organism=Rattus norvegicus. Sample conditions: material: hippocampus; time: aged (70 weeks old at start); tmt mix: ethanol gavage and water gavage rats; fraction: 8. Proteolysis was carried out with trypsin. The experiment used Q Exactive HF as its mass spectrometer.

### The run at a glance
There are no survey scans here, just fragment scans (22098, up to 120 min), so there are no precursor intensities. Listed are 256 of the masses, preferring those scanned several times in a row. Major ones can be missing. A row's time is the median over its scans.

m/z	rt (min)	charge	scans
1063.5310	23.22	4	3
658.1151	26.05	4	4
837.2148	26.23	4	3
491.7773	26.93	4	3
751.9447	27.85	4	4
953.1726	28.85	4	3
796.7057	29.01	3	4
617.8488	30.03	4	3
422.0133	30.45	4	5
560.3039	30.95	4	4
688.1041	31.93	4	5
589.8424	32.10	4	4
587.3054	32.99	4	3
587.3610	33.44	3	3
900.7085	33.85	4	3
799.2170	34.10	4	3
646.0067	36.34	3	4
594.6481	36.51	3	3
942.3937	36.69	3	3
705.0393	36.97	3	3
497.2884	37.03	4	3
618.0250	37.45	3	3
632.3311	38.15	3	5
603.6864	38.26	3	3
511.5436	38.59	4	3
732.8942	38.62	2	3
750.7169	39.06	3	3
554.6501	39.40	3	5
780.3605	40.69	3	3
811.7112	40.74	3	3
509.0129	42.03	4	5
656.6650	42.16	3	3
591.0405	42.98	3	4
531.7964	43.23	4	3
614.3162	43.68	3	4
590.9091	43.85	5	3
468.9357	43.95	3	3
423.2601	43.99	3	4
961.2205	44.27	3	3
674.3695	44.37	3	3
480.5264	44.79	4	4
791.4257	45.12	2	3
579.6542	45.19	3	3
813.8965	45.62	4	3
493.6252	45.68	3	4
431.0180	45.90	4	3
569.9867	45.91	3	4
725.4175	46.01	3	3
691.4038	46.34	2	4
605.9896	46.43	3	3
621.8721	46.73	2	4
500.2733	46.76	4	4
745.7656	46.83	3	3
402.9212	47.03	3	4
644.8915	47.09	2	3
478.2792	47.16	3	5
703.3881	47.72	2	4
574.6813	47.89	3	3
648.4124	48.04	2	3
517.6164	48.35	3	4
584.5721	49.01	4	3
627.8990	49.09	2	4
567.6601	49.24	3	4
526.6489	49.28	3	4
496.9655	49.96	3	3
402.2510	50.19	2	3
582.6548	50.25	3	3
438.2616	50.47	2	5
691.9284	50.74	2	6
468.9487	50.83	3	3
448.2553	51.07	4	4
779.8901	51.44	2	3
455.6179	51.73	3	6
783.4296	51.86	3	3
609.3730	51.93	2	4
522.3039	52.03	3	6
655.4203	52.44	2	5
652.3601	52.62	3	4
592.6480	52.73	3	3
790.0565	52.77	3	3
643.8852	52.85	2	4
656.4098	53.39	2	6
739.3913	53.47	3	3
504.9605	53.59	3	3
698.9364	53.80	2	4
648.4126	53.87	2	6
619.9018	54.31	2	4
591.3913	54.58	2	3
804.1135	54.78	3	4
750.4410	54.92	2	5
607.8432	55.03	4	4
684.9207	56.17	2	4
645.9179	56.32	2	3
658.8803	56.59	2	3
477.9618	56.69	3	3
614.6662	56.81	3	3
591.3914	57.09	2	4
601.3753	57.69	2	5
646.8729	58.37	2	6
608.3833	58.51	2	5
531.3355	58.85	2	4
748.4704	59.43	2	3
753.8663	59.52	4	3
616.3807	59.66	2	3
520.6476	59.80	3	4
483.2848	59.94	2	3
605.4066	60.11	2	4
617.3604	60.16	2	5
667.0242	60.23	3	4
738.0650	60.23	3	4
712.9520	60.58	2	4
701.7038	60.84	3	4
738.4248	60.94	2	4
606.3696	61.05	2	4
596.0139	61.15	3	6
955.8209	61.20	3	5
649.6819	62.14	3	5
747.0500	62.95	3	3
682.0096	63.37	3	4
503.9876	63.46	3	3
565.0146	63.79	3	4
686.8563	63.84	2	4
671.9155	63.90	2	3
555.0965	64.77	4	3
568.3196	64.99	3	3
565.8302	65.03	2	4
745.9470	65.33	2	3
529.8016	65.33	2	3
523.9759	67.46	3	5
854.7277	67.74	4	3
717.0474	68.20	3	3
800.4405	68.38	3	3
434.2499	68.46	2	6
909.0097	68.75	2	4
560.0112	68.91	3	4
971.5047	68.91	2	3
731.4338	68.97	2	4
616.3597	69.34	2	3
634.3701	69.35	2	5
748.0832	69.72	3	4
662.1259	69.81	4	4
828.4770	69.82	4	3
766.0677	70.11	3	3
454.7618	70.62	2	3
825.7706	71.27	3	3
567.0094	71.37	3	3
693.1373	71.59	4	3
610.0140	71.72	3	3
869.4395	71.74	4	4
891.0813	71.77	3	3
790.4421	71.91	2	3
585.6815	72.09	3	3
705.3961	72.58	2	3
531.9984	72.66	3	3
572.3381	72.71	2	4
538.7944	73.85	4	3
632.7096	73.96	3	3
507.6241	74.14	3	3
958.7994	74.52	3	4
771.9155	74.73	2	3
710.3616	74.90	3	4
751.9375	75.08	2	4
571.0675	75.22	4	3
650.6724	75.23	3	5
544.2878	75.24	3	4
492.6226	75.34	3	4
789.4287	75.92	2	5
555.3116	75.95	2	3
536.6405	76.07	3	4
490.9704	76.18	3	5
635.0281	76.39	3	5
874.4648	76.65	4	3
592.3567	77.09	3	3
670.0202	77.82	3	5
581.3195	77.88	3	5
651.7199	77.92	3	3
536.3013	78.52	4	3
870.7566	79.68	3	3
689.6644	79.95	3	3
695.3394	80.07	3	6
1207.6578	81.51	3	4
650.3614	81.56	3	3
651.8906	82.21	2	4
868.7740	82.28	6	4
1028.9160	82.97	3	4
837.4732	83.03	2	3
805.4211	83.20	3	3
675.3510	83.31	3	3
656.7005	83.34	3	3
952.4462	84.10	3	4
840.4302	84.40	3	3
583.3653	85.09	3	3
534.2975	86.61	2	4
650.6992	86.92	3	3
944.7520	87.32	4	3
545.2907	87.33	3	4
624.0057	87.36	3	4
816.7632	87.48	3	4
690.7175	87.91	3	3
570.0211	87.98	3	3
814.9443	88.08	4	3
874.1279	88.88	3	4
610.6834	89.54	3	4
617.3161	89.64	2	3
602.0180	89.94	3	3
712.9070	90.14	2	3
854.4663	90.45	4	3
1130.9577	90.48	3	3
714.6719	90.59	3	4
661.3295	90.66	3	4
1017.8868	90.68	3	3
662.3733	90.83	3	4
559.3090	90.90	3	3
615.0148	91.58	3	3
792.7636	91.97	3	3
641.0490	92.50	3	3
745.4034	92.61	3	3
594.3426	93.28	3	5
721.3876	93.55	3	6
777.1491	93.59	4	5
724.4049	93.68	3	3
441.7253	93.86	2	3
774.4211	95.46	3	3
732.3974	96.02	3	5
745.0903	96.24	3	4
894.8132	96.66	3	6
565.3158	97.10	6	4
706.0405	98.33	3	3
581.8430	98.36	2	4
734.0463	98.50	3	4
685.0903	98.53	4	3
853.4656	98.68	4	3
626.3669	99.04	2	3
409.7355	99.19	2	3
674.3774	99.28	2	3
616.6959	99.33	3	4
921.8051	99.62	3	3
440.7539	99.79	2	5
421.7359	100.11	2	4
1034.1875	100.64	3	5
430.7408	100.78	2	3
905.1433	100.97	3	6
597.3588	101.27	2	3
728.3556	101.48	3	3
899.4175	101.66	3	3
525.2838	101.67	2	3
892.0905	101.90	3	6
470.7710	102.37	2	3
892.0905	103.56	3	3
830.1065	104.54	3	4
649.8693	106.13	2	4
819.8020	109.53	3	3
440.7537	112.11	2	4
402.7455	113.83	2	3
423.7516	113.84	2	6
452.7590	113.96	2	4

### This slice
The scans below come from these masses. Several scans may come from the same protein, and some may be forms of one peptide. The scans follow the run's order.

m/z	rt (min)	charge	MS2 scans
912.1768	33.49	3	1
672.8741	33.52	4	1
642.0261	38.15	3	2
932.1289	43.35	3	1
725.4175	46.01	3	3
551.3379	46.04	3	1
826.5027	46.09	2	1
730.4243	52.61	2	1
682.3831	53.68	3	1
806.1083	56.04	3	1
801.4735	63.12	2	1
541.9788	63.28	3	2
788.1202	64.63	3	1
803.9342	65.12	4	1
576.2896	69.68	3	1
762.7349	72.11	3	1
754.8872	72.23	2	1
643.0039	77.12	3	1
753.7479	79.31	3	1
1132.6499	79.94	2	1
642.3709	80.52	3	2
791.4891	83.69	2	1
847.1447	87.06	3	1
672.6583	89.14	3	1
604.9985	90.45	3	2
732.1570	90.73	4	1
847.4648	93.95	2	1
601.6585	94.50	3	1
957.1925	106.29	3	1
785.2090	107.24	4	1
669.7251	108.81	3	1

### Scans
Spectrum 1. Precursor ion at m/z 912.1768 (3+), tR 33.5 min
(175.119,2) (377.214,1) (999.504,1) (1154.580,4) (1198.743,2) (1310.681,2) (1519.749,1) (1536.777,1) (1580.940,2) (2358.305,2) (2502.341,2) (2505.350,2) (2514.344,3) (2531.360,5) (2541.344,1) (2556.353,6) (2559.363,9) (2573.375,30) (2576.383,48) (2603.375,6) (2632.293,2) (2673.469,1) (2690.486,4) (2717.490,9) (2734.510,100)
Peptide: (tmtpro)-K(tmtpro)VQYAPERPGPQPTAETTR - probable
What each peak is:
| m/z | ion |
|---|---|
| 2734.51 | precursor |
| 1154.58 | y11 |
| 1310.68 | y12 |
| 1198.74 | b5 |
| 2358.31 | b16 |
| 1580.94 | b8 |
| 175.12 | y1 |
| 999.50 | y18²⁺ |
| 377.21 | y3 |
| 1519.75 | y14-NH3 |
| 1536.78 | y14 |

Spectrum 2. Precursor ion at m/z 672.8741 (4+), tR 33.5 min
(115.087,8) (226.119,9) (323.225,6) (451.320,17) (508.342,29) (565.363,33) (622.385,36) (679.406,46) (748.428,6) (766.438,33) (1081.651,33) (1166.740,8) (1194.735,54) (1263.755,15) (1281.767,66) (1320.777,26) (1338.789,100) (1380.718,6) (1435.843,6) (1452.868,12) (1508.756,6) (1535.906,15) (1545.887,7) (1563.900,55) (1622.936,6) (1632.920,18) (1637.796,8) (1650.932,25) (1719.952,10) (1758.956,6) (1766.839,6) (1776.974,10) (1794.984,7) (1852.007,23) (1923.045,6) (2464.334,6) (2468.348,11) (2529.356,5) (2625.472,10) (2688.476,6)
Peptide: (tmtpro)-K(tmtpro)ESQLSGPQSSGGASGGGGK(tmtpro) - secure
What each peak is:
| m/z | ion |
|---|---|
| 1338.79 | b7 |
| 1281.77 | b6 |
| 1563.90 | b9 |
| 1194.74 | b5 |
| 679.41 | y5 |
| 622.39 | y4 |
| 565.36 | y3 |
| 766.44 | y6 |
| 1081.65 | b4 |
| 508.34 | y2 |
| 1320.78 | b7-H2O |
| 1650.93 | b10 |
| 1852.01 | b13 |
| 1632.92 | b10-H2O |
| 451.32 | y1 |
| 1263.76 | b6-H2O |
| 1535.91 | a9 |
| 1719.95 | b11-H2O |
| 1776.97 | b12-H2O |
| 226.12 | PQ internal |
| 1166.74 | a5 |
| 1545.89 | b9-H2O |
| 1794.98 | b12 |
| 1622.94 | a10 |
| 2688.48 | precursor |
| 748.43 | y6-H2O |
| 1923.05 | b14 |
| 1435.84 | b8 |

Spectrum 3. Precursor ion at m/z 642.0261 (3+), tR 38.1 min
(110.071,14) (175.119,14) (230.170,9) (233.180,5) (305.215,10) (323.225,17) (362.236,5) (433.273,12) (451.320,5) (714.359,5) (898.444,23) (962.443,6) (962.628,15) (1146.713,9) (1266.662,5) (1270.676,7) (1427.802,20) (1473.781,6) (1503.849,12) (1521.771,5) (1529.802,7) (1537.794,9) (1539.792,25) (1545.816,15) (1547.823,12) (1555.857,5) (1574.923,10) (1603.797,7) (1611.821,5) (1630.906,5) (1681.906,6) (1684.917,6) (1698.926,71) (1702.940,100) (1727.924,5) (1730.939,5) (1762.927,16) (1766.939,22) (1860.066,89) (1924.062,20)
Peptide: (tmtpro)-GAPK(tmtpro)PSPMEVM(ox)R - uncertain / (tmtpro)-GAPK(tmtpro)PSPM(ox)EVMR - outside chance
What each peak is, assuming the first:
| m/z | ion |
|---|---|
| 898.44 | y8-CH4SO |
| 1427.80 | y10-CH4SO |
| 1924.06 | precursor |
| 962.63 | b4 |
| 1545.82 | y11-NH3 |
| 175.12 | y1 |
| 1503.85 | b9 |
| 433.27 | b2 |
| 305.22 | intact tag |
| 1146.71 | b6 |
| 962.44 | y8 |
| 1473.78 | y10-H2O |
| 714.36 | y6-CH4SO |
| 362.24 | b1 |

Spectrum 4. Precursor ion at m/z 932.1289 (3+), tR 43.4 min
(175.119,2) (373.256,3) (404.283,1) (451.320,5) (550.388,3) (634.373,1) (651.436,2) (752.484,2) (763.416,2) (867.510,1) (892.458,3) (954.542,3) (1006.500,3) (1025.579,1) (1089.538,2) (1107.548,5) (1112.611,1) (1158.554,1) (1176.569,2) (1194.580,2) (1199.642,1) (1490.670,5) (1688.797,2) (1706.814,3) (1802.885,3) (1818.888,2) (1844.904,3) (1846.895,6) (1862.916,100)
Peptide: (tmtpro)-VTEEENTSSGADASSASDTTVK(tmtpro) - secure
What each peak is:
| m/z | ion |
|---|---|
| 451.32 | y1 |
| 1107.55 | b7 |
| 892.46 | b5 |
| 954.54 | y6 |
| 550.39 | y2 |
| 1006.50 | b6 |
| 763.42 | b4 |
| 752.48 | y4 |
| 651.44 | y3 |
| 1089.54 | b7-H2O |
| 1176.57 | b8-H2O |
| 1194.58 | b8 |
| 867.51 | y5 |
| 634.37 | b3 |
| 1112.61 | y8 |
| 1025.58 | y7 |
| 404.28 | b1 |
| 1199.64 | y9 |

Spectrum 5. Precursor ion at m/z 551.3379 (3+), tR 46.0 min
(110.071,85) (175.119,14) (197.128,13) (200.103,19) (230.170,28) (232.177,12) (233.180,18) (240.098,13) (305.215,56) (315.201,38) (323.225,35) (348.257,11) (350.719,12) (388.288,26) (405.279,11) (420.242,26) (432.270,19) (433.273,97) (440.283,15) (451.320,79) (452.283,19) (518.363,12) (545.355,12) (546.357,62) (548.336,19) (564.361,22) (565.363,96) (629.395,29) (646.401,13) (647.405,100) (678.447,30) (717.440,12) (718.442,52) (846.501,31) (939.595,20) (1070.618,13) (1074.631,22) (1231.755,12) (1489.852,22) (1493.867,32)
Peptide: (tmtpro)-QITAQQINK(tmtpro) - secure
What each peak is:
| m/z | ion |
|---|---|
| 647.41 | b3 |
| 433.27 | b1 |
| 565.36 | y2 |
| 451.32 | y1 |
| 546.36 | b2 |
| 305.22 | intact tag |
| 718.44 | b4 |
| 846.50 | b5 |
| 678.45 | y3 |
| 629.40 | b3-H2O |
| 200.10 | AQ internal |
| 548.34 | y2-NH3 |
| 1070.62 | b7-NH3 |
| 518.36 | a2 |
| 405.28 | a1 |

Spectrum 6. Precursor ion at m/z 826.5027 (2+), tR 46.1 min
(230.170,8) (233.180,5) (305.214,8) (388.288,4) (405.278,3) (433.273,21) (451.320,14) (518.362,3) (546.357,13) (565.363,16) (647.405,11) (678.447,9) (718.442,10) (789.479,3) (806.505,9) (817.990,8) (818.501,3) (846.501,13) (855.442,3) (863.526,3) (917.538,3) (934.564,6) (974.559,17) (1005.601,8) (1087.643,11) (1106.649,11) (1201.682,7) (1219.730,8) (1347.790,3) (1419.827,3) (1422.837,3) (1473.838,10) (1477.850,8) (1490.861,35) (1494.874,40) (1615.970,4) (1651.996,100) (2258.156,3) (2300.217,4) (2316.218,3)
Same neutral mass as scan 5, in a different charge state and at about the same time. The peaks in common include that scan's b1, b2, b3, b4, b5, y1, y2 and y3.
Peptide: (tmtpro)-QITAQQINK(tmtpro) - secure
What each peak is:
| m/z | ion |
|---|---|
| 1652.00 | precursor |
| 433.27 | b1 |
| 974.56 | b6 |
| 565.36 | y2 |
| 451.32 | y1 |
| 846.50 | b5 |
| 546.36 | b2 |
| 1106.65 | y7 |
| 1087.64 | b7 |
| 647.41 | b3 |
| 718.44 | b4 |
| 678.45 | y3 |
| 806.51 | y4 |
| 305.21 | intact tag |
| 1219.73 | y8 |
| 817.99 | precursor-NH3²⁺ |
| 1005.60 | y6 |
| 1201.68 | b8 |
| 934.56 | y5 |
| 518.36 | a2 |
| 405.28 | a1 |
| 917.54 | y5-NH3 |
| 818.50 | a5 |
| 789.48 | y4-NH3 |

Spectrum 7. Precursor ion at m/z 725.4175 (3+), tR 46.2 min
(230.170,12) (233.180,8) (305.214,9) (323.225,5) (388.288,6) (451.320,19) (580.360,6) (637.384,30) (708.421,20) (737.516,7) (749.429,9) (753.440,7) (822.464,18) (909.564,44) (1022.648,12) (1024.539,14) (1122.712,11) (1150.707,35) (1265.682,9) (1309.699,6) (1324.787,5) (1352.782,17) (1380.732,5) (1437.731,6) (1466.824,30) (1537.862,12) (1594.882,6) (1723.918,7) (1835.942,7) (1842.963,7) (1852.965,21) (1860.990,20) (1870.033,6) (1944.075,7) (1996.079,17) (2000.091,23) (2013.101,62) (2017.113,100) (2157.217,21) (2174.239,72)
Peptide: (tmtpro)-K(tmtpro)GDLQW(ox)NAGEK(tmtpro) - probable
What each peak is:
| m/z | ion |
|---|---|
| 2174.24 | precursor |
| 909.56 | b3 |
| 1150.71 | b5 |
| 637.38 | y3 |
| 1466.82 | b7 |
| 708.42 | y4 |
| 451.32 | y1 |
| 822.46 | y5 |
| 1352.78 | b6 |
| 1024.54 | y6 |
| 1537.86 | b8 |
| 1022.65 | b4 |
| 1122.71 | a5 |
| 1265.68 | y8 |
| 305.21 | intact tag |
| 1723.92 | b10 |
| 737.52 | b1 |
| 1594.88 | b9 |
| 580.36 | y2 |
| 1437.73 | y10 |
| 1324.79 | a6 |

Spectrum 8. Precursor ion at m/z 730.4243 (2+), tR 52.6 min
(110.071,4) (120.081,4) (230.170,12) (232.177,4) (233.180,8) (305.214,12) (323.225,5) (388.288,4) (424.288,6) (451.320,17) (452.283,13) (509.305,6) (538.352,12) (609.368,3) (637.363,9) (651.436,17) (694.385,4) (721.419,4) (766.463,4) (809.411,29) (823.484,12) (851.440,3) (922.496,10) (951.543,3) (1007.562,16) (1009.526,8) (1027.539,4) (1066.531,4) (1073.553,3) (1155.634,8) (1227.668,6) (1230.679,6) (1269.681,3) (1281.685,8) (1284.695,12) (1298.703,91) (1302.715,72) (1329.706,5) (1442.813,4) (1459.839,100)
Peptide: (tmtpro)-FGQGDLSK(tmtpro) - secure
What each peak is:
| m/z | ion |
|---|---|
| 1459.84 | precursor |
| 809.41 | b5 |
| 651.44 | y3 |
| 451.32 | y1 |
| 452.28 | b1 |
| 305.21 | intact tag |
| 823.48 | y5 |
| 538.35 | y2 |
| 922.50 | b6 |
| 637.36 | b3 |
| 1009.53 | b7 |
| 424.29 | a1 |
| 509.31 | b2 |
| 120.08 | immonium F |
| 721.42 | precursor-H2O²⁺ |
| 766.46 | y4 |
| 694.39 | b4 |
| 609.37 | a3 |
| 951.54 | y6 |

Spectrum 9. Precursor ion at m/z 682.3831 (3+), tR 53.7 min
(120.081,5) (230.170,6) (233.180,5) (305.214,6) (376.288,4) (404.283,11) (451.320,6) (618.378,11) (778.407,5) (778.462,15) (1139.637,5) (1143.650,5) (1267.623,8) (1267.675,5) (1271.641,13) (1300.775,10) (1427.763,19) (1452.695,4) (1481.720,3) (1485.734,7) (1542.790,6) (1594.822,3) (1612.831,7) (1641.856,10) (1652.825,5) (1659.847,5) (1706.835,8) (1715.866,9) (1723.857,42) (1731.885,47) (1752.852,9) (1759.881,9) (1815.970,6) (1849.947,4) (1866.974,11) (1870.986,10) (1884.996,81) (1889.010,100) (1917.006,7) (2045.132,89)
Peptide: (tmtpro)-VVDC(cam)FVSRPTEK(tmtpro) - secure
What each peak is:
| m/z | ion |
|---|---|
| 2045.13 | precursor |
| 1427.76 | y9 |
| 778.46 | y4 |
| 618.38 | b3 |
| 404.28 | b1 |
| 1641.86 | y11 |
| 305.21 | intact tag |
| 1542.79 | y10 |
| 451.32 | y1 |
| 778.41 | b4 |
| 120.08 | immonium F |
| 1267.68 | b8 |
| 376.29 | a1 |
| 1594.82 | b11 |

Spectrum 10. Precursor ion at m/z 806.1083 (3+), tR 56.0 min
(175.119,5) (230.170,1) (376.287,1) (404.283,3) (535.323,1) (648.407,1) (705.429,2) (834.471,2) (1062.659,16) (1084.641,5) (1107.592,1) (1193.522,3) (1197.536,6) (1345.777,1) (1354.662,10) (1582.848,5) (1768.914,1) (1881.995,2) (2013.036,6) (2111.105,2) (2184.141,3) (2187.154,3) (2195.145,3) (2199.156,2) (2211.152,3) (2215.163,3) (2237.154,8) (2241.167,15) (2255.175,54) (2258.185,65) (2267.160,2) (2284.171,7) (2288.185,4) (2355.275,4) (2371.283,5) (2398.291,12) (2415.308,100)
Peptide: no confident match

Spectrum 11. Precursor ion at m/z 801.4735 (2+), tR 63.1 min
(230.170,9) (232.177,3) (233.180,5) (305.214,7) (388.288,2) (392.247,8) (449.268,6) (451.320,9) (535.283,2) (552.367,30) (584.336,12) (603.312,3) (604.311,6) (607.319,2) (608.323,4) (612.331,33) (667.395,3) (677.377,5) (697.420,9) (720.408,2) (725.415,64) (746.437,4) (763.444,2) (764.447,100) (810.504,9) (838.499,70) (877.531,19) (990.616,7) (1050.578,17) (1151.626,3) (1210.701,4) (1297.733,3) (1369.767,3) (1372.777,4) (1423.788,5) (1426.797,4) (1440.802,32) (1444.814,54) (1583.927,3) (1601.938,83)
Peptide: (tmtpro)-SGYLLPDTK(tmtpro) - secure
What each peak is:
| m/z | ion |
|---|---|
| 764.45 | y4 |
| 1601.94 | precursor |
| 838.50 | b5 |
| 725.42 | b4 |
| 612.33 | b3 |
| 552.37 | y2 |
| 877.53 | y5 |
| 1050.58 | b7 |
| 584.34 | a3 |
| 451.32 | y1 |
| 810.50 | a5 |
| 697.42 | a4 |
| 392.25 | b1 |
| 305.21 | intact tag |
| 990.62 | y6 |
| 449.27 | b2 |
| 1210.70 | y8 |
| 746.44 | y4-H2O |
| 667.40 | y3 |
| 1151.63 | b8 |

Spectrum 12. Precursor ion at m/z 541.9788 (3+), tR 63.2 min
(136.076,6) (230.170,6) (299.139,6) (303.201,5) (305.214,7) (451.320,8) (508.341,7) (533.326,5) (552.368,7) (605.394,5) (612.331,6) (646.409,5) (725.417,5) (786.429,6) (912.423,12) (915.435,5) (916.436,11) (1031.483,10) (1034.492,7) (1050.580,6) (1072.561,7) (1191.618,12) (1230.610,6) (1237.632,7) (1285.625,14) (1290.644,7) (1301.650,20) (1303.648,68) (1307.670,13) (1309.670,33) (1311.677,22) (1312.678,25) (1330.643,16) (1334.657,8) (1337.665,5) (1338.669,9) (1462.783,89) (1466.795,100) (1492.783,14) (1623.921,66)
Peptide: (tmtpro)-SGYLLPDTK(tmtpro) + a sodium ion in place of a proton (+21.982 Da) (site open) - uncertain
What each peak is:
| m/z | ion |
|---|---|
| 1623.92 | precursor |
| 451.32 | y1 |
| 305.21 | intact tag |
| 1072.56 | b7 |
| 552.37 | y2 |
| 136.08 | immonium Y |
| 612.33 | b3 |
| 786.43 | y4 |
| 725.42 | b4 |

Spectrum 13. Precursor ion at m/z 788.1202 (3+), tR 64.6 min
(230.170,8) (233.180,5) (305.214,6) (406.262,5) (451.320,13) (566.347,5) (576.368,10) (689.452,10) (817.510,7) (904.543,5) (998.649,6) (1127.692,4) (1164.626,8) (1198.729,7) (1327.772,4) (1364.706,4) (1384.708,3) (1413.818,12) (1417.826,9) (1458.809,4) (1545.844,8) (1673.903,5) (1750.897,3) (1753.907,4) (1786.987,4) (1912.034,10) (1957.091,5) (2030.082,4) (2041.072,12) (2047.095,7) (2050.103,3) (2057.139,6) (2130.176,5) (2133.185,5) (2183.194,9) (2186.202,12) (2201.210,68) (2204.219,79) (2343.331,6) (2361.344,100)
Peptide: (tmtpro)-TGLLQSMEAEK(tmtpro)DK(tmtpro) - secure
What each peak is:
| m/z | ion |
|---|---|
| 451.32 | y1 |
| 1912.03 | b12 |
| 689.45 | b4 |
| 576.37 | b3 |
| 1164.63 | b8 |
| 1545.84 | y8 |
| 1198.73 | y5 |
| 817.51 | b5 |
| 305.21 | intact tag |
| 998.65 | y3 |
| 904.54 | b6 |
| 406.26 | b1 |
| 1673.90 | y9 |
| 1957.09 | y12 |
| 566.35 | y2 |
| 1327.77 | y6 |
| 1127.69 | y4 |
| 1786.99 | y10 |
| 1458.81 | y7 |
| 1364.71 | b10 |

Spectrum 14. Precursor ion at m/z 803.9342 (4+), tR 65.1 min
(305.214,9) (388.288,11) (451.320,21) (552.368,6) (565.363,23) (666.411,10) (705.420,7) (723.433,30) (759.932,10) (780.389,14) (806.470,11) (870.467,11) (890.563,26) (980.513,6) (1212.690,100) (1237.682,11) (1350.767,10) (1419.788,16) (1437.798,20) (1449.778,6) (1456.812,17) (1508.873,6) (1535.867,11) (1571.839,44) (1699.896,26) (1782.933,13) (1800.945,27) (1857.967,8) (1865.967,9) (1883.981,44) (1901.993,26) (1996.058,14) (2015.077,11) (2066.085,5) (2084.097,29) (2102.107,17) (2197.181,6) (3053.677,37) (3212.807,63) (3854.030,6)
Peptide: (tmtpro)-MQTDK(tmtpro)PFDQTTISLQM(ox)GTNK(tmtpro) - secure
What each peak is:
| m/z | ion |
|---|---|
| 1212.69 | b5 |
| 1883.98 | b11-H2O |
| 1571.84 | b8 |
| 723.43 | y4 |
| 2084.10 | b13-H2O |
| 1800.95 | b10 |
| 1699.90 | b9 |
| 1901.99 | b11 |
| 565.36 | y2 |
| 451.32 | y1 |
| 1456.81 | b7 |
| 2102.11 | b13 |
| 780.39 | b4 |
| 1782.93 | b10-H2O |
| 2015.08 | b12 |
| 806.47 | y5-CH4SO |
| 870.47 | y5 |
| 666.41 | y3 |
| 305.21 | intact tag |
| 705.42 | y4-H2O |
| 980.51 | y6-H2O |
| 2197.18 | b14-H2O |

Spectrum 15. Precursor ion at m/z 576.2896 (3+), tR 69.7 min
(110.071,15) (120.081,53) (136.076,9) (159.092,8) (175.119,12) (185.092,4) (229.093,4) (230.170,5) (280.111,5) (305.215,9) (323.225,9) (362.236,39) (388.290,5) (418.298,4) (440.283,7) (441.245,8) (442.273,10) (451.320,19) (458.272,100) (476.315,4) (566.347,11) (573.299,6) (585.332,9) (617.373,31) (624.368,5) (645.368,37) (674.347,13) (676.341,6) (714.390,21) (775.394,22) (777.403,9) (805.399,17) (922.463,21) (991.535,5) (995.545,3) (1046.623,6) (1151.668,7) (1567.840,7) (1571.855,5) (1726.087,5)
Peptide: (tmtpro)-GPWC(cam)FTTDPSVR - secure
What each peak is:
| m/z | ion |
|---|---|
| 458.27 | y4 |
| 120.08 | immonium F |
| 362.24 | b1 |
| 645.37 | b3 |
| 617.37 | a3 |
| 775.39 | y7 |
| 922.46 | y8 |
| 805.40 | b4 |
| 674.35 | y6 |
| 175.12 | y1 |
| 777.40 | a4 |
| 305.22 | intact tag |
| 159.09 | immonium W |
| 441.25 | y4-NH3 |
| 573.30 | y5 |
| 185.09 | PS internal |

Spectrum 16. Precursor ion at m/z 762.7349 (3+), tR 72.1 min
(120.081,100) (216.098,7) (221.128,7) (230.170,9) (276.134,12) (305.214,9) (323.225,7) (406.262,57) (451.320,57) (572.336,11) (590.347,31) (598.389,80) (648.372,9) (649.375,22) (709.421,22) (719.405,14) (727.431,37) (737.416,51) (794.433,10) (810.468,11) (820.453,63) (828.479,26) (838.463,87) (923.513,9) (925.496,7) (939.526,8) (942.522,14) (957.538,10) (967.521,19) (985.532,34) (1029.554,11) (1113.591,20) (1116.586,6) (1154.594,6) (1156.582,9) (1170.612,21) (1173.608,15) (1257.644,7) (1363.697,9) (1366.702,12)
Peptide: (tmtpro)-TPSFTFQGSSNTEFK(tmtpro) - secure
What each peak is:
| m/z | ion |
|---|---|
| 120.08 | immonium F |
| 838.46 | b5 |
| 598.39 | y2 |
| 820.45 | b5-H2O |
| 406.26 | b1 |
| 451.32 | y1 |
| 737.42 | b4 |
| 727.43 | y3 |
| 985.53 | b6 |
| 590.35 | b3 |
| 828.48 | y4 |
| 709.42 | y3-H2O |
| 1170.61 | b8 |
| 1113.59 | b7 |
| 967.52 | b6-H2O |
| 1173.61 | y8 |
| 719.41 | b4-H2O |
| 942.52 | y5 |
| 276.13 | FQ internal |
| 1029.55 | y6 |
| 572.34 | b3-H2O |
| 810.47 | y4-H2O |
| 957.54 | a6 |
| 305.21 | intact tag |
| 1156.58 | y8-NH3 |
| 925.50 | y5-NH3 |
| 216.10 | NT internal |
| 1257.64 | b9 |
| 1116.59 | y7 |

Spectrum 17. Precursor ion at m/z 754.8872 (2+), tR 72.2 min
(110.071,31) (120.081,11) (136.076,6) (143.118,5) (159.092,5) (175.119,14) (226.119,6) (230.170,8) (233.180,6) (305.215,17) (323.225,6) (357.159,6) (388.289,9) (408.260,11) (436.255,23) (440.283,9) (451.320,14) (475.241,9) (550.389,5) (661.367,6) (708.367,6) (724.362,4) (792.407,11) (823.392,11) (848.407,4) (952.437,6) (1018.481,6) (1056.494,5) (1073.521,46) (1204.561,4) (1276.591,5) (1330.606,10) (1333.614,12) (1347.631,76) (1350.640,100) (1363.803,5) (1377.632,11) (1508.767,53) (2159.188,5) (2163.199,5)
Peptide: (tmtpro)-MPQMIENWR - secure
What each peak is:
| m/z | ion |
|---|---|
| 1508.77 | precursor |
| 1073.52 | y8 |
| 436.26 | b1 |
| 305.22 | intact tag |
| 175.12 | y1 |
| 408.26 | a1 |
| 792.41 | b4 |
| 475.24 | y3 |
| 357.16 | PQM internal |
| 661.37 | b3 |
| 159.09 | immonium W |
| 1056.49 | y8-NH3 |
| 848.41 | y6 |

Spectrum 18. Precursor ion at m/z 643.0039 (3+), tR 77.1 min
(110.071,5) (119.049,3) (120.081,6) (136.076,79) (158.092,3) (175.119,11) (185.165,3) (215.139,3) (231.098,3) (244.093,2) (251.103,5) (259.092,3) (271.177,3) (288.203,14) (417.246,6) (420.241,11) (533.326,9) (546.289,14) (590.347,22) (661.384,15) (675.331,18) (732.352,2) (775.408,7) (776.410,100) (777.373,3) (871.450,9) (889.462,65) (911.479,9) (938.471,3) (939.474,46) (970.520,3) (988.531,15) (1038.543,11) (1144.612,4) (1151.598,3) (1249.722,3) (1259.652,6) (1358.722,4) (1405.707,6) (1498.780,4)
Peptide: (tmtpro)-DLGADYVLTEEELR - secure
What each peak is:
| m/z | ion |
|---|---|
| 776.41 | b5 |
| 136.08 | immonium Y |
| 889.46 | y7 |
| 939.47 | b6 |
| 590.35 | b3 |
| 675.33 | y5 |
| 661.38 | b4 |
| 988.53 | y8 |
| 288.20 | y2 |
| 546.29 | y4 |
| 175.12 | y1 |
| 420.24 | b1 |
| 1038.54 | b7 |
| 533.33 | b2 |
| 871.45 | y7-H2O |
| 911.48 | a6 |
| 417.25 | y3 |
| 231.10 | TE internal |
| 271.18 | y2-NH3 |
| 1151.60 | y9 |
| 970.52 | y8-H2O |
| 259.09 | EE internal |
| 158.09 | y1-NH3 |
| 215.14 | LT internal |
| 244.09 | GAD internal |

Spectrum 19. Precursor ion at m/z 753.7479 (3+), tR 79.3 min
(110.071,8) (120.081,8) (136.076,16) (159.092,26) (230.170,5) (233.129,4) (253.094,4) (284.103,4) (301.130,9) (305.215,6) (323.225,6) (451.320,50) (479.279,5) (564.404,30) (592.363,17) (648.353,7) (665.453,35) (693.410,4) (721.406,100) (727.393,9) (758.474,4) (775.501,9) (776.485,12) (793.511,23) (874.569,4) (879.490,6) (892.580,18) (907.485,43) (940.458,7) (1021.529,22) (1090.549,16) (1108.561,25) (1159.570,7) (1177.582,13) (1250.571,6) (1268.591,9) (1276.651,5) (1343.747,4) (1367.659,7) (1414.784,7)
Peptide: (tmtpro)-SSLEWNSC(cam)VVQTLK(tmtpro) - secure
What each peak is:
| m/z | ion |
|---|---|
| 721.41 | b4 |
| 451.32 | y1 |
| 907.49 | b5 |
| 665.45 | y3 |
| 564.40 | y2 |
| 159.09 | immonium W |
| 1108.56 | b7 |
| 793.51 | y4 |
| 1021.53 | b6 |
| 892.58 | y5 |
| 592.36 | b3 |
| 1090.55 | b7-H2O |
| 776.49 | y4-NH3 |
| 301.13 | WN internal |
| 1268.59 | b8 |
| 775.50 | y4-H2O |
| 1367.66 | b9 |
| 305.22 | intact tag |
| 1250.57 | b8-H2O |
| 879.49 | a5 |
| 479.28 | b2 |
| 874.57 | y5-H2O |
| 693.41 | a4 |

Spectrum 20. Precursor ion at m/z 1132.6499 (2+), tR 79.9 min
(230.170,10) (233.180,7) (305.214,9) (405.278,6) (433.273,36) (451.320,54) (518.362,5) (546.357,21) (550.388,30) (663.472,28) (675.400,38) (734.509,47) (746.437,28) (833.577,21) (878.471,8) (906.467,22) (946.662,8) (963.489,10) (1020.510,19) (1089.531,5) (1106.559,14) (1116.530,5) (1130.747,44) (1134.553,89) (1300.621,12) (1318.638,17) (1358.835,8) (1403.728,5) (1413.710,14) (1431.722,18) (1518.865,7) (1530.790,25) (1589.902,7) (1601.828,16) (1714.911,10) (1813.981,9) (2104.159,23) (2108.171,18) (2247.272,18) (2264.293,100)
Peptide: (tmtpro)-QIEAC(cam)GGNPSLVALVK(tmtpro) - secure
What each peak is:
| m/z | ion |
|---|---|
| 2264.29 | precursor |
| 1134.55 | b8 |
| 451.32 | y1 |
| 734.51 | y4 |
| 1130.75 | y8 |
| 675.40 | b3 |
| 433.27 | b1 |
| 550.39 | y2 |
| 663.47 | y3 |
| 746.44 | b4 |
| 1530.79 | b12 |
| 906.47 | b5 |
| 833.58 | y5 |
| 546.36 | b2 |
| 1020.51 | b7 |
| 1431.72 | b11 |
| 1318.64 | b10 |
| 1601.83 | b13 |
| 1413.71 | b11-H2O |
| 1106.56 | a8 |
| 1300.62 | b10-H2O |
| 963.49 | b6 |
| 1714.91 | b14 |
| 305.21 | intact tag |
| 1813.98 | b15 |
| 1358.84 | y11 |
| 946.66 | y6 |
| 878.47 | a5 |
| 1589.90 | y13 |
| 1518.87 | y12 |
| 405.28 | a1 |
| 518.36 | a2 |
| 1403.73 | a11 |

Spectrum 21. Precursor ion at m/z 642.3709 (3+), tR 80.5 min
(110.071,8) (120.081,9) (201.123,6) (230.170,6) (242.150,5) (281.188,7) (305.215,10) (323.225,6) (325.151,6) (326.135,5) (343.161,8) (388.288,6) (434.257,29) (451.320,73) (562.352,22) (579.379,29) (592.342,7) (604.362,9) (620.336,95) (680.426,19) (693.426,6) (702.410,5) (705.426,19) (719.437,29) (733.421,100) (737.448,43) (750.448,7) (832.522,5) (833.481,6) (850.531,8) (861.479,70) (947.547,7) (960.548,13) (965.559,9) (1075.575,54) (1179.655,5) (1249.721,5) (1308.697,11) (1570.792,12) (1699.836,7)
Peptide: (tmtpro)-EWLQVDLGTQK(tmtpro) - secure
What each peak is:
| m/z | ion |
|---|---|
| 733.42 | b3 |
| 620.34 | b2 |
| 451.32 | y1 |
| 861.48 | b4 |
| 1075.58 | b6 |
| 737.45 | y4 |
| 434.26 | b1 |
| 719.44 | y4-H2O |
| 579.38 | y2 |
| 562.35 | y2-NH3 |
| 705.43 | a3 |
| 680.43 | y3 |
| 960.55 | b5 |
| 305.22 | intact tag |
| 965.56 | y6 |
| 850.53 | y5 |
| 343.16 | QVD internal |
| 947.55 | y6-H2O |
| 592.34 | a2 |
| 833.48 | a4 |
| 242.15 | LQ internal |
| 832.52 | y5-H2O |

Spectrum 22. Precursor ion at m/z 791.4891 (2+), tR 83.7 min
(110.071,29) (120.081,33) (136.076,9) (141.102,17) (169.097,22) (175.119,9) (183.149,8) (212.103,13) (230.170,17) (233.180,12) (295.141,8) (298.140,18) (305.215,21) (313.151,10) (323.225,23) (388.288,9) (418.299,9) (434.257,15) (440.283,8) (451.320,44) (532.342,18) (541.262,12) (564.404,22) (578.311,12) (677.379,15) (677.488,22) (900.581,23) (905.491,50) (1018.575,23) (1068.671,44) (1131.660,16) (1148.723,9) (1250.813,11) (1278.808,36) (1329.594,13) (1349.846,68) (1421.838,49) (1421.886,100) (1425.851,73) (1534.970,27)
Peptide: (tmtpro)-EGSVLDILK(tmtpro) - secure
What each peak is:
| m/z | ion |
|---|---|
| 905.49 | b6 |
| 451.32 | y1 |
| 1018.58 | b7 |
| 677.49 | y3 |
| 564.40 | y2 |
| 305.22 | intact tag |
| 1131.66 | b8 |
| 434.26 | b1 |
| 677.38 | b4 |
| 578.31 | b3 |
| 1148.72 | y8 |

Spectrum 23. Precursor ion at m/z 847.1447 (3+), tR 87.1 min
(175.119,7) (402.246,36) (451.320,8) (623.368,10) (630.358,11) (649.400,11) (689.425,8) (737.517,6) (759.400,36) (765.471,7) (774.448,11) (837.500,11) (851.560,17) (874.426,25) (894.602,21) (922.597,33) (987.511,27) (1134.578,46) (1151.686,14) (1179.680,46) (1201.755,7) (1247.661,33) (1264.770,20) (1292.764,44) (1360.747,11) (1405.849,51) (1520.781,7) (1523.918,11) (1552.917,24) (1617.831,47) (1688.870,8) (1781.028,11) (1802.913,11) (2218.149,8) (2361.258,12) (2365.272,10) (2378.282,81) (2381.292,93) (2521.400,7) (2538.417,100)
Peptide: (tmtpro)-K(tmtpro)NAPC(cam)ILFIDEIDAVGR - secure
What each peak is:
| m/z | ion |
|---|---|
| 1405.85 | b7 |
| 1617.83 | y14 |
| 1179.68 | b5 |
| 1134.58 | y10 |
| 1292.76 | b6 |
| 402.25 | y4 |
| 759.40 | y7 |
| 922.60 | b3 |
| 1247.66 | y11 |
| 987.51 | y9 |
| 874.43 | y8 |
| 1552.92 | b8 |
| 894.60 | a3 |
| 1264.77 | a6 |
| 851.56 | b2 |
| 1151.69 | a5 |
| 1360.75 | y12 |
| 1802.91 | y16 |
| 1781.03 | b10 |
| 630.36 | y6 |
| 1688.87 | y15 |
| 1520.78 | y13 |
| 175.12 | y1 |
| 737.52 | b1 |

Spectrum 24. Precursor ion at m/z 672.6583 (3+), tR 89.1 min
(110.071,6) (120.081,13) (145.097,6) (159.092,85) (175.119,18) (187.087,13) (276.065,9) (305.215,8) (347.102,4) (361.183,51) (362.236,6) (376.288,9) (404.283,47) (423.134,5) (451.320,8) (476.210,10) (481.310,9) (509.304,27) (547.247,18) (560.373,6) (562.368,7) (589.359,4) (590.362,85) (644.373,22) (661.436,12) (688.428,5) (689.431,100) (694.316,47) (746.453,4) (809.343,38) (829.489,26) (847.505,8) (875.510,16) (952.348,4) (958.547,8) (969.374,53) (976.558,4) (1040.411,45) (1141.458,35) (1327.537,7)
Peptide: (tmtpro)-VWVWTAC(cam)DFADGER - secure
What each peak is:
| m/z | ion |
|---|---|
| 689.43 | b3 |
| 159.09 | immonium W |
| 590.36 | b2 |
| 969.37 | y8 |
| 361.18 | y3 |
| 694.32 | y6 |
| 404.28 | b1 |
| 1040.41 | y9 |
| 809.34 | y7 |
| 1141.46 | y10 |
| 175.12 | y1 |
| 547.25 | y5 |
| 875.51 | b4 |
| 120.08 | immonium F |
| 661.44 | a3 |
| 476.21 | y4 |
| 276.07 | C(cam)D internal |
| 376.29 | a1 |
| 305.22 | intact tag |
| 958.55 | b5-H2O |
| 1327.54 | y11 |
| 562.37 | a2 |
| 423.13 | C(cam)DF internal |
| 976.56 | b5 |
| 952.35 | y8-NH3 |
| 347.10 | AC(cam)D internal |

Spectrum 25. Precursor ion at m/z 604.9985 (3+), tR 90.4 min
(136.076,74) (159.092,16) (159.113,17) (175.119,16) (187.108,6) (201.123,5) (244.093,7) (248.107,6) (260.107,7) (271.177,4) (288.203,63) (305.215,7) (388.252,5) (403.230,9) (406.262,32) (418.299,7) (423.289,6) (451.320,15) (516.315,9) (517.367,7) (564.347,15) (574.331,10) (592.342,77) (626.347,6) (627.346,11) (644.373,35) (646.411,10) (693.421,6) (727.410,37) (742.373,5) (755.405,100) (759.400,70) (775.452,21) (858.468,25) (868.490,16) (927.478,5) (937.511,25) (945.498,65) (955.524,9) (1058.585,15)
Peptide: (tmtpro)-TWYLSVDQLDLR - secure
What each peak is:
| m/z | ion |
|---|---|
| 755.41 | b3 |
| 592.34 | b2 |
| 136.08 | immonium Y |
| 759.40 | y6 |
| 945.50 | y8 |
| 288.20 | y2 |
| 727.41 | a3 |
| 644.37 | y5 |
| 406.26 | b1 |
| 858.47 | y7 |
| 937.51 | b5-H2O |
| 159.11 | SV-CO internal |
| 868.49 | b4 |
| 175.12 | y1 |
| 159.09 | immonium W |
| 1058.59 | y9 |
| 564.35 | a2 |
| 627.35 | y5-NH3 |
| 574.33 | b2-H2O |
| 403.23 | y3 |
| 955.52 | b5 |
| 516.32 | y4 |
| 244.09 | DQ internal |
| 305.22 | intact tag |
| 187.11 | SV internal |
| 742.37 | y6-NH3 |
| 201.12 | LS internal |
| 271.18 | y2-NH3 |

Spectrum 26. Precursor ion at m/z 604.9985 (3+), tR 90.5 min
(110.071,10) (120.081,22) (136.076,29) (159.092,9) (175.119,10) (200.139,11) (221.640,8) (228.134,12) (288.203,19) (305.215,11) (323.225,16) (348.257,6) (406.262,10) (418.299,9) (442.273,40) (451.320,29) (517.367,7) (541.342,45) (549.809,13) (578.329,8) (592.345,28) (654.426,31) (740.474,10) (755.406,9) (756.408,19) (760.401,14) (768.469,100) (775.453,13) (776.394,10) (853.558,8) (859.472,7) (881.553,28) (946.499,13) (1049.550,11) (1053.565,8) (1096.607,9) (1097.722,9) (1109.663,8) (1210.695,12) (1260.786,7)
Same precursor as scan 25 and at about the same time. The peaks in common include scan 25's b1, b2, b3, y1 and y2.
Peptide: (tmtpro)-TWYLSVDQLDLR - probable
What each peak is:
| m/z | ion |
|---|---|
| 136.08 | immonium Y |
| 592.35 | b2 |
| 288.20 | y2 |
| 305.22 | intact tag |
| 406.26 | b1 |
| 175.12 | y1 |
| 159.09 | immonium W |
| 755.41 | b3 |

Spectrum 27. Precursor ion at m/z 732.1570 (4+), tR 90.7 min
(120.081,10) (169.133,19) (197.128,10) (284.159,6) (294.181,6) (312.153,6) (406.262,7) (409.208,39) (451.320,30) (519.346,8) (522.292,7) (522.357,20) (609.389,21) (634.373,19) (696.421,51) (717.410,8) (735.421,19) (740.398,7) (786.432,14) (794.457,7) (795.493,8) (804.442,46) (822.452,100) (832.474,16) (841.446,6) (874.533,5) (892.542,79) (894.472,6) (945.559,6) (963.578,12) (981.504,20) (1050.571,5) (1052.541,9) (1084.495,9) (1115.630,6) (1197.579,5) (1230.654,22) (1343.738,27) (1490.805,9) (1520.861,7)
Peptide: (tmtpro)-TIDTSPPVDIFATASAAAPVSSAK(tmtpro) - secure
What each peak is:
| m/z | ion |
|---|---|
| 822.45 | b5 |
| 892.54 | y6 |
| 696.42 | y4 |
| 804.44 | b5-H2O |
| 409.21 | PPVD internal |
| 451.32 | y1 |
| 1343.74 | b10 |
| 1230.65 | b9 |
| 609.39 | y3 |
| 522.36 | y2 |
| 735.42 | b4 |
| 169.13 | PV-CO internal |
| 634.37 | b3 |
| 963.58 | y7 |
| 120.08 | immonium F |
| 197.13 | PV internal |
| 1490.81 | b11 |
| 519.35 | b2 |
| 717.41 | b4-H2O |
| 795.49 | y5 |
| 794.46 | a5 |
| 522.29 | PPVDI internal |
| 406.26 | b1 |
| 312.15 | PVD internal |
| 1115.63 | b8 |
| 284.16 | PVS internal |
| 294.18 | PPV internal |
| 874.53 | y6-H2O |

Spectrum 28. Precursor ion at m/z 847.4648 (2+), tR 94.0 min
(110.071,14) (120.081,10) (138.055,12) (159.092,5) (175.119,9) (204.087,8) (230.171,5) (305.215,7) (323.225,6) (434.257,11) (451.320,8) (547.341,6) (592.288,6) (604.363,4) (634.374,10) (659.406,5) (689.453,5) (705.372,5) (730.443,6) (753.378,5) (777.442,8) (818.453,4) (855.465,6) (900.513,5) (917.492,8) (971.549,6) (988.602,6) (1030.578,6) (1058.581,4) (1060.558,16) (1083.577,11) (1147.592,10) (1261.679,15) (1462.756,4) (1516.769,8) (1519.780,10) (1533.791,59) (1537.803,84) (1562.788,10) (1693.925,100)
Peptide: (tmtpro)-ELSPGELVGWFR - secure
What each peak is:
| m/z | ion |
|---|---|
| 1693.93 | precursor |
| 1060.56 | y9 |
| 434.26 | b1 |
| 634.37 | b3 |
| 120.08 | immonium F |
| 1147.59 | y10 |
| 175.12 | y1 |
| 777.44 | y6 |
| 917.49 | b6 |
| 305.22 | intact tag |
| 547.34 | b2 |
| 1030.58 | b7 |
| 159.09 | immonium W |

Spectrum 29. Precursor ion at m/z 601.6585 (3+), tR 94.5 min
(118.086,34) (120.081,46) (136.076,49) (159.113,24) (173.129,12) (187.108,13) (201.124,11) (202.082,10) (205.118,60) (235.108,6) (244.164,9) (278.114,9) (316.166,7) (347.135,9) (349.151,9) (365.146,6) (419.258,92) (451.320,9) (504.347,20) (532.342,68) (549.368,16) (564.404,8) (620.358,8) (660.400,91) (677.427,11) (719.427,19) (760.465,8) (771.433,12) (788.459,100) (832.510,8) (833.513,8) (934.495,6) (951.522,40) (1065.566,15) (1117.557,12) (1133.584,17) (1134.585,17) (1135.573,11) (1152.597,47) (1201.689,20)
Peptide: (tmtpro)-NIQQYNSFVSLSV - secure
What each peak is:
| m/z | ion |
|---|---|
| 788.46 | b4 |
| 419.26 | b1 |
| 660.40 | b3 |
| 532.34 | b2 |
| 205.12 | y2 |
| 136.08 | immonium Y |
| 1152.60 | b7 |
| 120.08 | immonium F |
| 951.52 | b5 |
| 118.09 | y1 |
| 504.35 | a2 |
| 1134.59 | b7-H2O |
| 1065.57 | b6 |
| 187.11 | y2-H2O |
| 173.13 | SL-CO internal |
| 771.43 | b4-NH3 |
| 1135.57 | b7-NH3 |
| 201.12 | SL internal |
| 202.08 | NS internal |
| 347.14 | YNS-H2O internal |
| 278.11 | YN internal |
| 349.15 | NSF internal |
| 760.47 | a4 |
| 235.11 | SF internal |
| 365.15 | YNS internal |
| 934.50 | b5-NH3 |

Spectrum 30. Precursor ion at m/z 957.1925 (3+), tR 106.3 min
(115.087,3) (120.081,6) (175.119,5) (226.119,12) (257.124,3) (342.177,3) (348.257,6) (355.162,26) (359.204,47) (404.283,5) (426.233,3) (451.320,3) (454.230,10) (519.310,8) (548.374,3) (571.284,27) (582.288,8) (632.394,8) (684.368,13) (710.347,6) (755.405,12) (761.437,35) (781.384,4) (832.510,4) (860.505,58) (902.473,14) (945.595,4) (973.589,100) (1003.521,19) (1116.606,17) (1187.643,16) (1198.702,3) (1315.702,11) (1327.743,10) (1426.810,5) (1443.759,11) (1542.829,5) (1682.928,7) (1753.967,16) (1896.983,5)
Peptide: (tmtpro)-VDIEVLPQEVQQALTFALPDPSR - secure
What each peak is:
| m/z | ion |
|---|---|
| 973.59 | b6 |
| 860.51 | b5 |
| 359.20 | y3 |
| 761.44 | b4 |
| 571.28 | y5 |
| 355.16 | PQE internal |
| 1003.52 | y9 |
| 1116.61 | y10 |
| 1753.97 | b13 |
| 1187.64 | y11 |
| 902.47 | y8 |
| 684.37 | y6 |
| 755.41 | y7 |
| 226.12 | PQ internal |
| 1443.76 | y13 |
| 1315.70 | y12 |
| 454.23 | PQEV internal |
| 1327.74 | b9 |
| 519.31 | b2 |
| 632.39 | b3 |
| 582.29 | PQEVQ internal |
| 1682.93 | b12 |
| 710.35 | PQEVQQ internal |
| 120.08 | immonium F |
| 1896.98 | y17 |
| 1542.83 | y14 |
| 1426.81 | b10 |
| 175.12 | y1 |
| 404.28 | b1 |
| 945.60 | a6 |
| 832.51 | a5 |
| 1198.70 | b8 |
| 342.18 | y3-NH3 |
| 257.12 | QQ internal |

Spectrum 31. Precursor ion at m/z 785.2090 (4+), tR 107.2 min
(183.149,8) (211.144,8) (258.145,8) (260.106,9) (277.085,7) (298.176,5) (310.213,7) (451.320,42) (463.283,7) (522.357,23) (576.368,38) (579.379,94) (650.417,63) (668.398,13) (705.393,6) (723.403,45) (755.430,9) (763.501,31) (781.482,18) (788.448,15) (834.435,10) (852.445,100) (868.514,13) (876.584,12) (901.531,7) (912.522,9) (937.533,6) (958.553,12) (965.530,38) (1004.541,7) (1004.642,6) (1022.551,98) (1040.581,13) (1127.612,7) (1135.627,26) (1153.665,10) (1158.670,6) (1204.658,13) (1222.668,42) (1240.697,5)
Peptide: (tmtpro)-GTLM(ox)ELGISPIVTSGLIMQLLAGAK(tmtpro) - secure
What each peak is:
| m/z | ion |
|---|---|
| 852.45 | b5 |
| 1022.55 | b7 |
| 579.38 | y3 |
| 650.42 | y4 |
| 723.40 | b4 |
| 1222.67 | b9 |
| 451.32 | y1 |
| 965.53 | b6 |
| 576.37 | b3 |
| 763.50 | y5 |
| 1135.63 | b8 |
| 522.36 | y2 |
| 788.45 | b5-CH4SO |
| 1204.66 | b9-H2O |
| 876.58 | y6 |
| 958.55 | b7-CH4SO |
| 834.44 | b5-H2O |
| 260.11 | MQ internal |
| 258.15 | GIS internal |
| 183.15 | PI-CO internal |
| 211.14 | PI internal |
| 277.09 | M(ox)E internal |
| 463.28 | b2 |
| 901.53 | b6-CH4SO |
| 1004.54 | b7-H2O |
| 310.21 | PIV internal |
| 705.39 | b4-H2O |
| 1004.64 | y7 |
| 937.53 | a6 |
| 1158.67 | b9-CH4SO |
| 298.18 | ISP internal |

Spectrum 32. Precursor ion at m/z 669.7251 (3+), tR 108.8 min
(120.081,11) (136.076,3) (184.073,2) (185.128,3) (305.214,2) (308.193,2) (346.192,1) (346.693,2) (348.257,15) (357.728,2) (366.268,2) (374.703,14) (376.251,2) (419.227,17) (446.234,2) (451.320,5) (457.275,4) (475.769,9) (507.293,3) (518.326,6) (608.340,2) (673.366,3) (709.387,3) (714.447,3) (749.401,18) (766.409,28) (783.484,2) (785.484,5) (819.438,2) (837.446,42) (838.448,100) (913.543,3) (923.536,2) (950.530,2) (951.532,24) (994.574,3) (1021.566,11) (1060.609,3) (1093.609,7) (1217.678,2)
Peptide: (tmtpro)-NVPVAAGFLGGFLLGLAS - probable
What each peak is:
| m/z | ion |
|---|---|
| 120.08 | immonium F |
| 518.33 | b2 |
| 785.48 | b5 |
| 714.45 | b4 |
| 913.54 | b7 |
| 1060.61 | b8 |
| 305.21 | intact tag |

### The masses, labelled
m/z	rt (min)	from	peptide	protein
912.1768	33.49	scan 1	(tmtpro)-K(tmtpro)VQYAPERPGPQPTAETTR	Arrb1
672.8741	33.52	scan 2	(tmtpro)-K(tmtpro)ESQLSGPQSSGGASGGGGK(tmtpro)	Afg3l2
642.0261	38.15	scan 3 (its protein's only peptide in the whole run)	(tmtpro)-GAPK(tmtpro)PSPMEVM(ox)R (site uncertain)	P33monox (rests on one peptide)
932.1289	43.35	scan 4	(tmtpro)-VTEEENTSSGADASSASDTTVK(tmtpro)	Ranbp2
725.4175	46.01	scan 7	(tmtpro)-K(tmtpro)GDLQW(ox)NAGEK(tmtpro)	Snap91
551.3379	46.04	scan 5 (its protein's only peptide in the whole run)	(tmtpro)-QITAQQINK(tmtpro)	Upf1 (rests on one peptide)
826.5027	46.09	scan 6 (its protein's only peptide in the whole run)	(tmtpro)-QITAQQINK(tmtpro)	Upf1 (rests on one peptide)
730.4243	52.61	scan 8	(tmtpro)-FGQGDLSK(tmtpro)	Ranbp2
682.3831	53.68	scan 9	(tmtpro)-VVDC(cam)FVSRPTEK(tmtpro)	Gjc2 (or a close relative)
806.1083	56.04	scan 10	not assigned	-
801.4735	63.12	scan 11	(tmtpro)-SGYLLPDTK(tmtpro)	Hsp90b1
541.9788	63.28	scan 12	(tmtpro)-SGYLLPDTK(tmtpro) with a sodium ion in place of a proton (+21.982 Da); the site is not settled (only a guess)	Hsp90b1, if the peptide is right
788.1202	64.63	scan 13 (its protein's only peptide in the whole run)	(tmtpro)-TGLLQSMEAEK(tmtpro)DK(tmtpro)	Calcoco1 (rests on one peptide)
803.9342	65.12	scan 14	(tmtpro)-MQTDK(tmtpro)PFDQTTISLQM(ox)GTNK(tmtpro)	Cnn3
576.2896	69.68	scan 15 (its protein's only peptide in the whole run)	(tmtpro)-GPWC(cam)FTTDPSVR	Plg (rests on one peptide)
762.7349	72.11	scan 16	(tmtpro)-TPSFTFQGSSNTEFK(tmtpro)	Ranbp2
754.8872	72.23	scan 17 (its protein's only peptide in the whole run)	(tmtpro)-MPQMIENWR	Gadd45gip1 (rests on one peptide)
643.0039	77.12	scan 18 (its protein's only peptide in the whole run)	(tmtpro)-DLGADYVLTEEELR	Mecr (rests on one peptide)
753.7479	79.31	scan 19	(tmtpro)-SSLEWNSC(cam)VVQTLK(tmtpro)	Ranbp2
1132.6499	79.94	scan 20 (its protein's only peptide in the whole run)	(tmtpro)-QIEAC(cam)GGNPSLVALVK(tmtpro)	Ggps1 (rests on one peptide)
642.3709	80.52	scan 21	(tmtpro)-EWLQVDLGTQK(tmtpro)	Mfge8
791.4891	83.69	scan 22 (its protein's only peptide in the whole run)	(tmtpro)-EGSVLDILK(tmtpro)	Nup153 (rests on one peptide)
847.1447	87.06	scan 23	(tmtpro)-K(tmtpro)NAPC(cam)ILFIDEIDAVGR	Afg3l2
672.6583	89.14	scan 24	(tmtpro)-VWVWTAC(cam)DFADGER	Ranbp2
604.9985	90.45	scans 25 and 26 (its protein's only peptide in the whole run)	(tmtpro)-TWYLSVDQLDLR	Cldn12 (rests on one peptide)
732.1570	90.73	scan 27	(tmtpro)-TIDTSPPVDIFATASAAAPVSSAK(tmtpro)	Snap91
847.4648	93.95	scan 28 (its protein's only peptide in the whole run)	(tmtpro)-ELSPGELVGWFR	Cdk5r2 (rests on one peptide)
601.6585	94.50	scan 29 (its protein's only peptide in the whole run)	(tmtpro)-NIQQYNSFVSLSV	Prkar1a (rests on one peptide)
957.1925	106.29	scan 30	(tmtpro)-VDIEVLPQEVQQALTFALPDPSR	Madd
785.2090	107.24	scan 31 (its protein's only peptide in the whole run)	(tmtpro)-GTLM(ox)ELGISPIVTSGLIMQLLAGAK(tmtpro)	Sec61a2 (rests on one peptide)
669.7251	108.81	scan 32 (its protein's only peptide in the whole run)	(tmtpro)-NVPVAAGFLGGFLLGLAS	Fundc2 (rests on one peptide)

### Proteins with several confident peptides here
- Scans 2 and 23: 2 peptides of AFG3 like matrix AAA peptidase subunit 2 (Afg3l2, F1LN92). These scans cover residues 97-116 and 397-413 of its 802 residues.
- Scans 4, 8, 16, 19 and 24: 5 peptides of E3 SUMO-protein ligase RanBP2 (Ranbp2, A0A8I5YC36). These scans cover residues 199-212, 1453-1460, 1743-1757, 2066-2087 and 2276-2289 of its 3114 residues.
- Scans 7 and 27: 2 peptides of Clathrin coat assembly protein AP180 (Snap91, Q05140). These scans cover residues 321-344 and 789-799 of its 915 residues.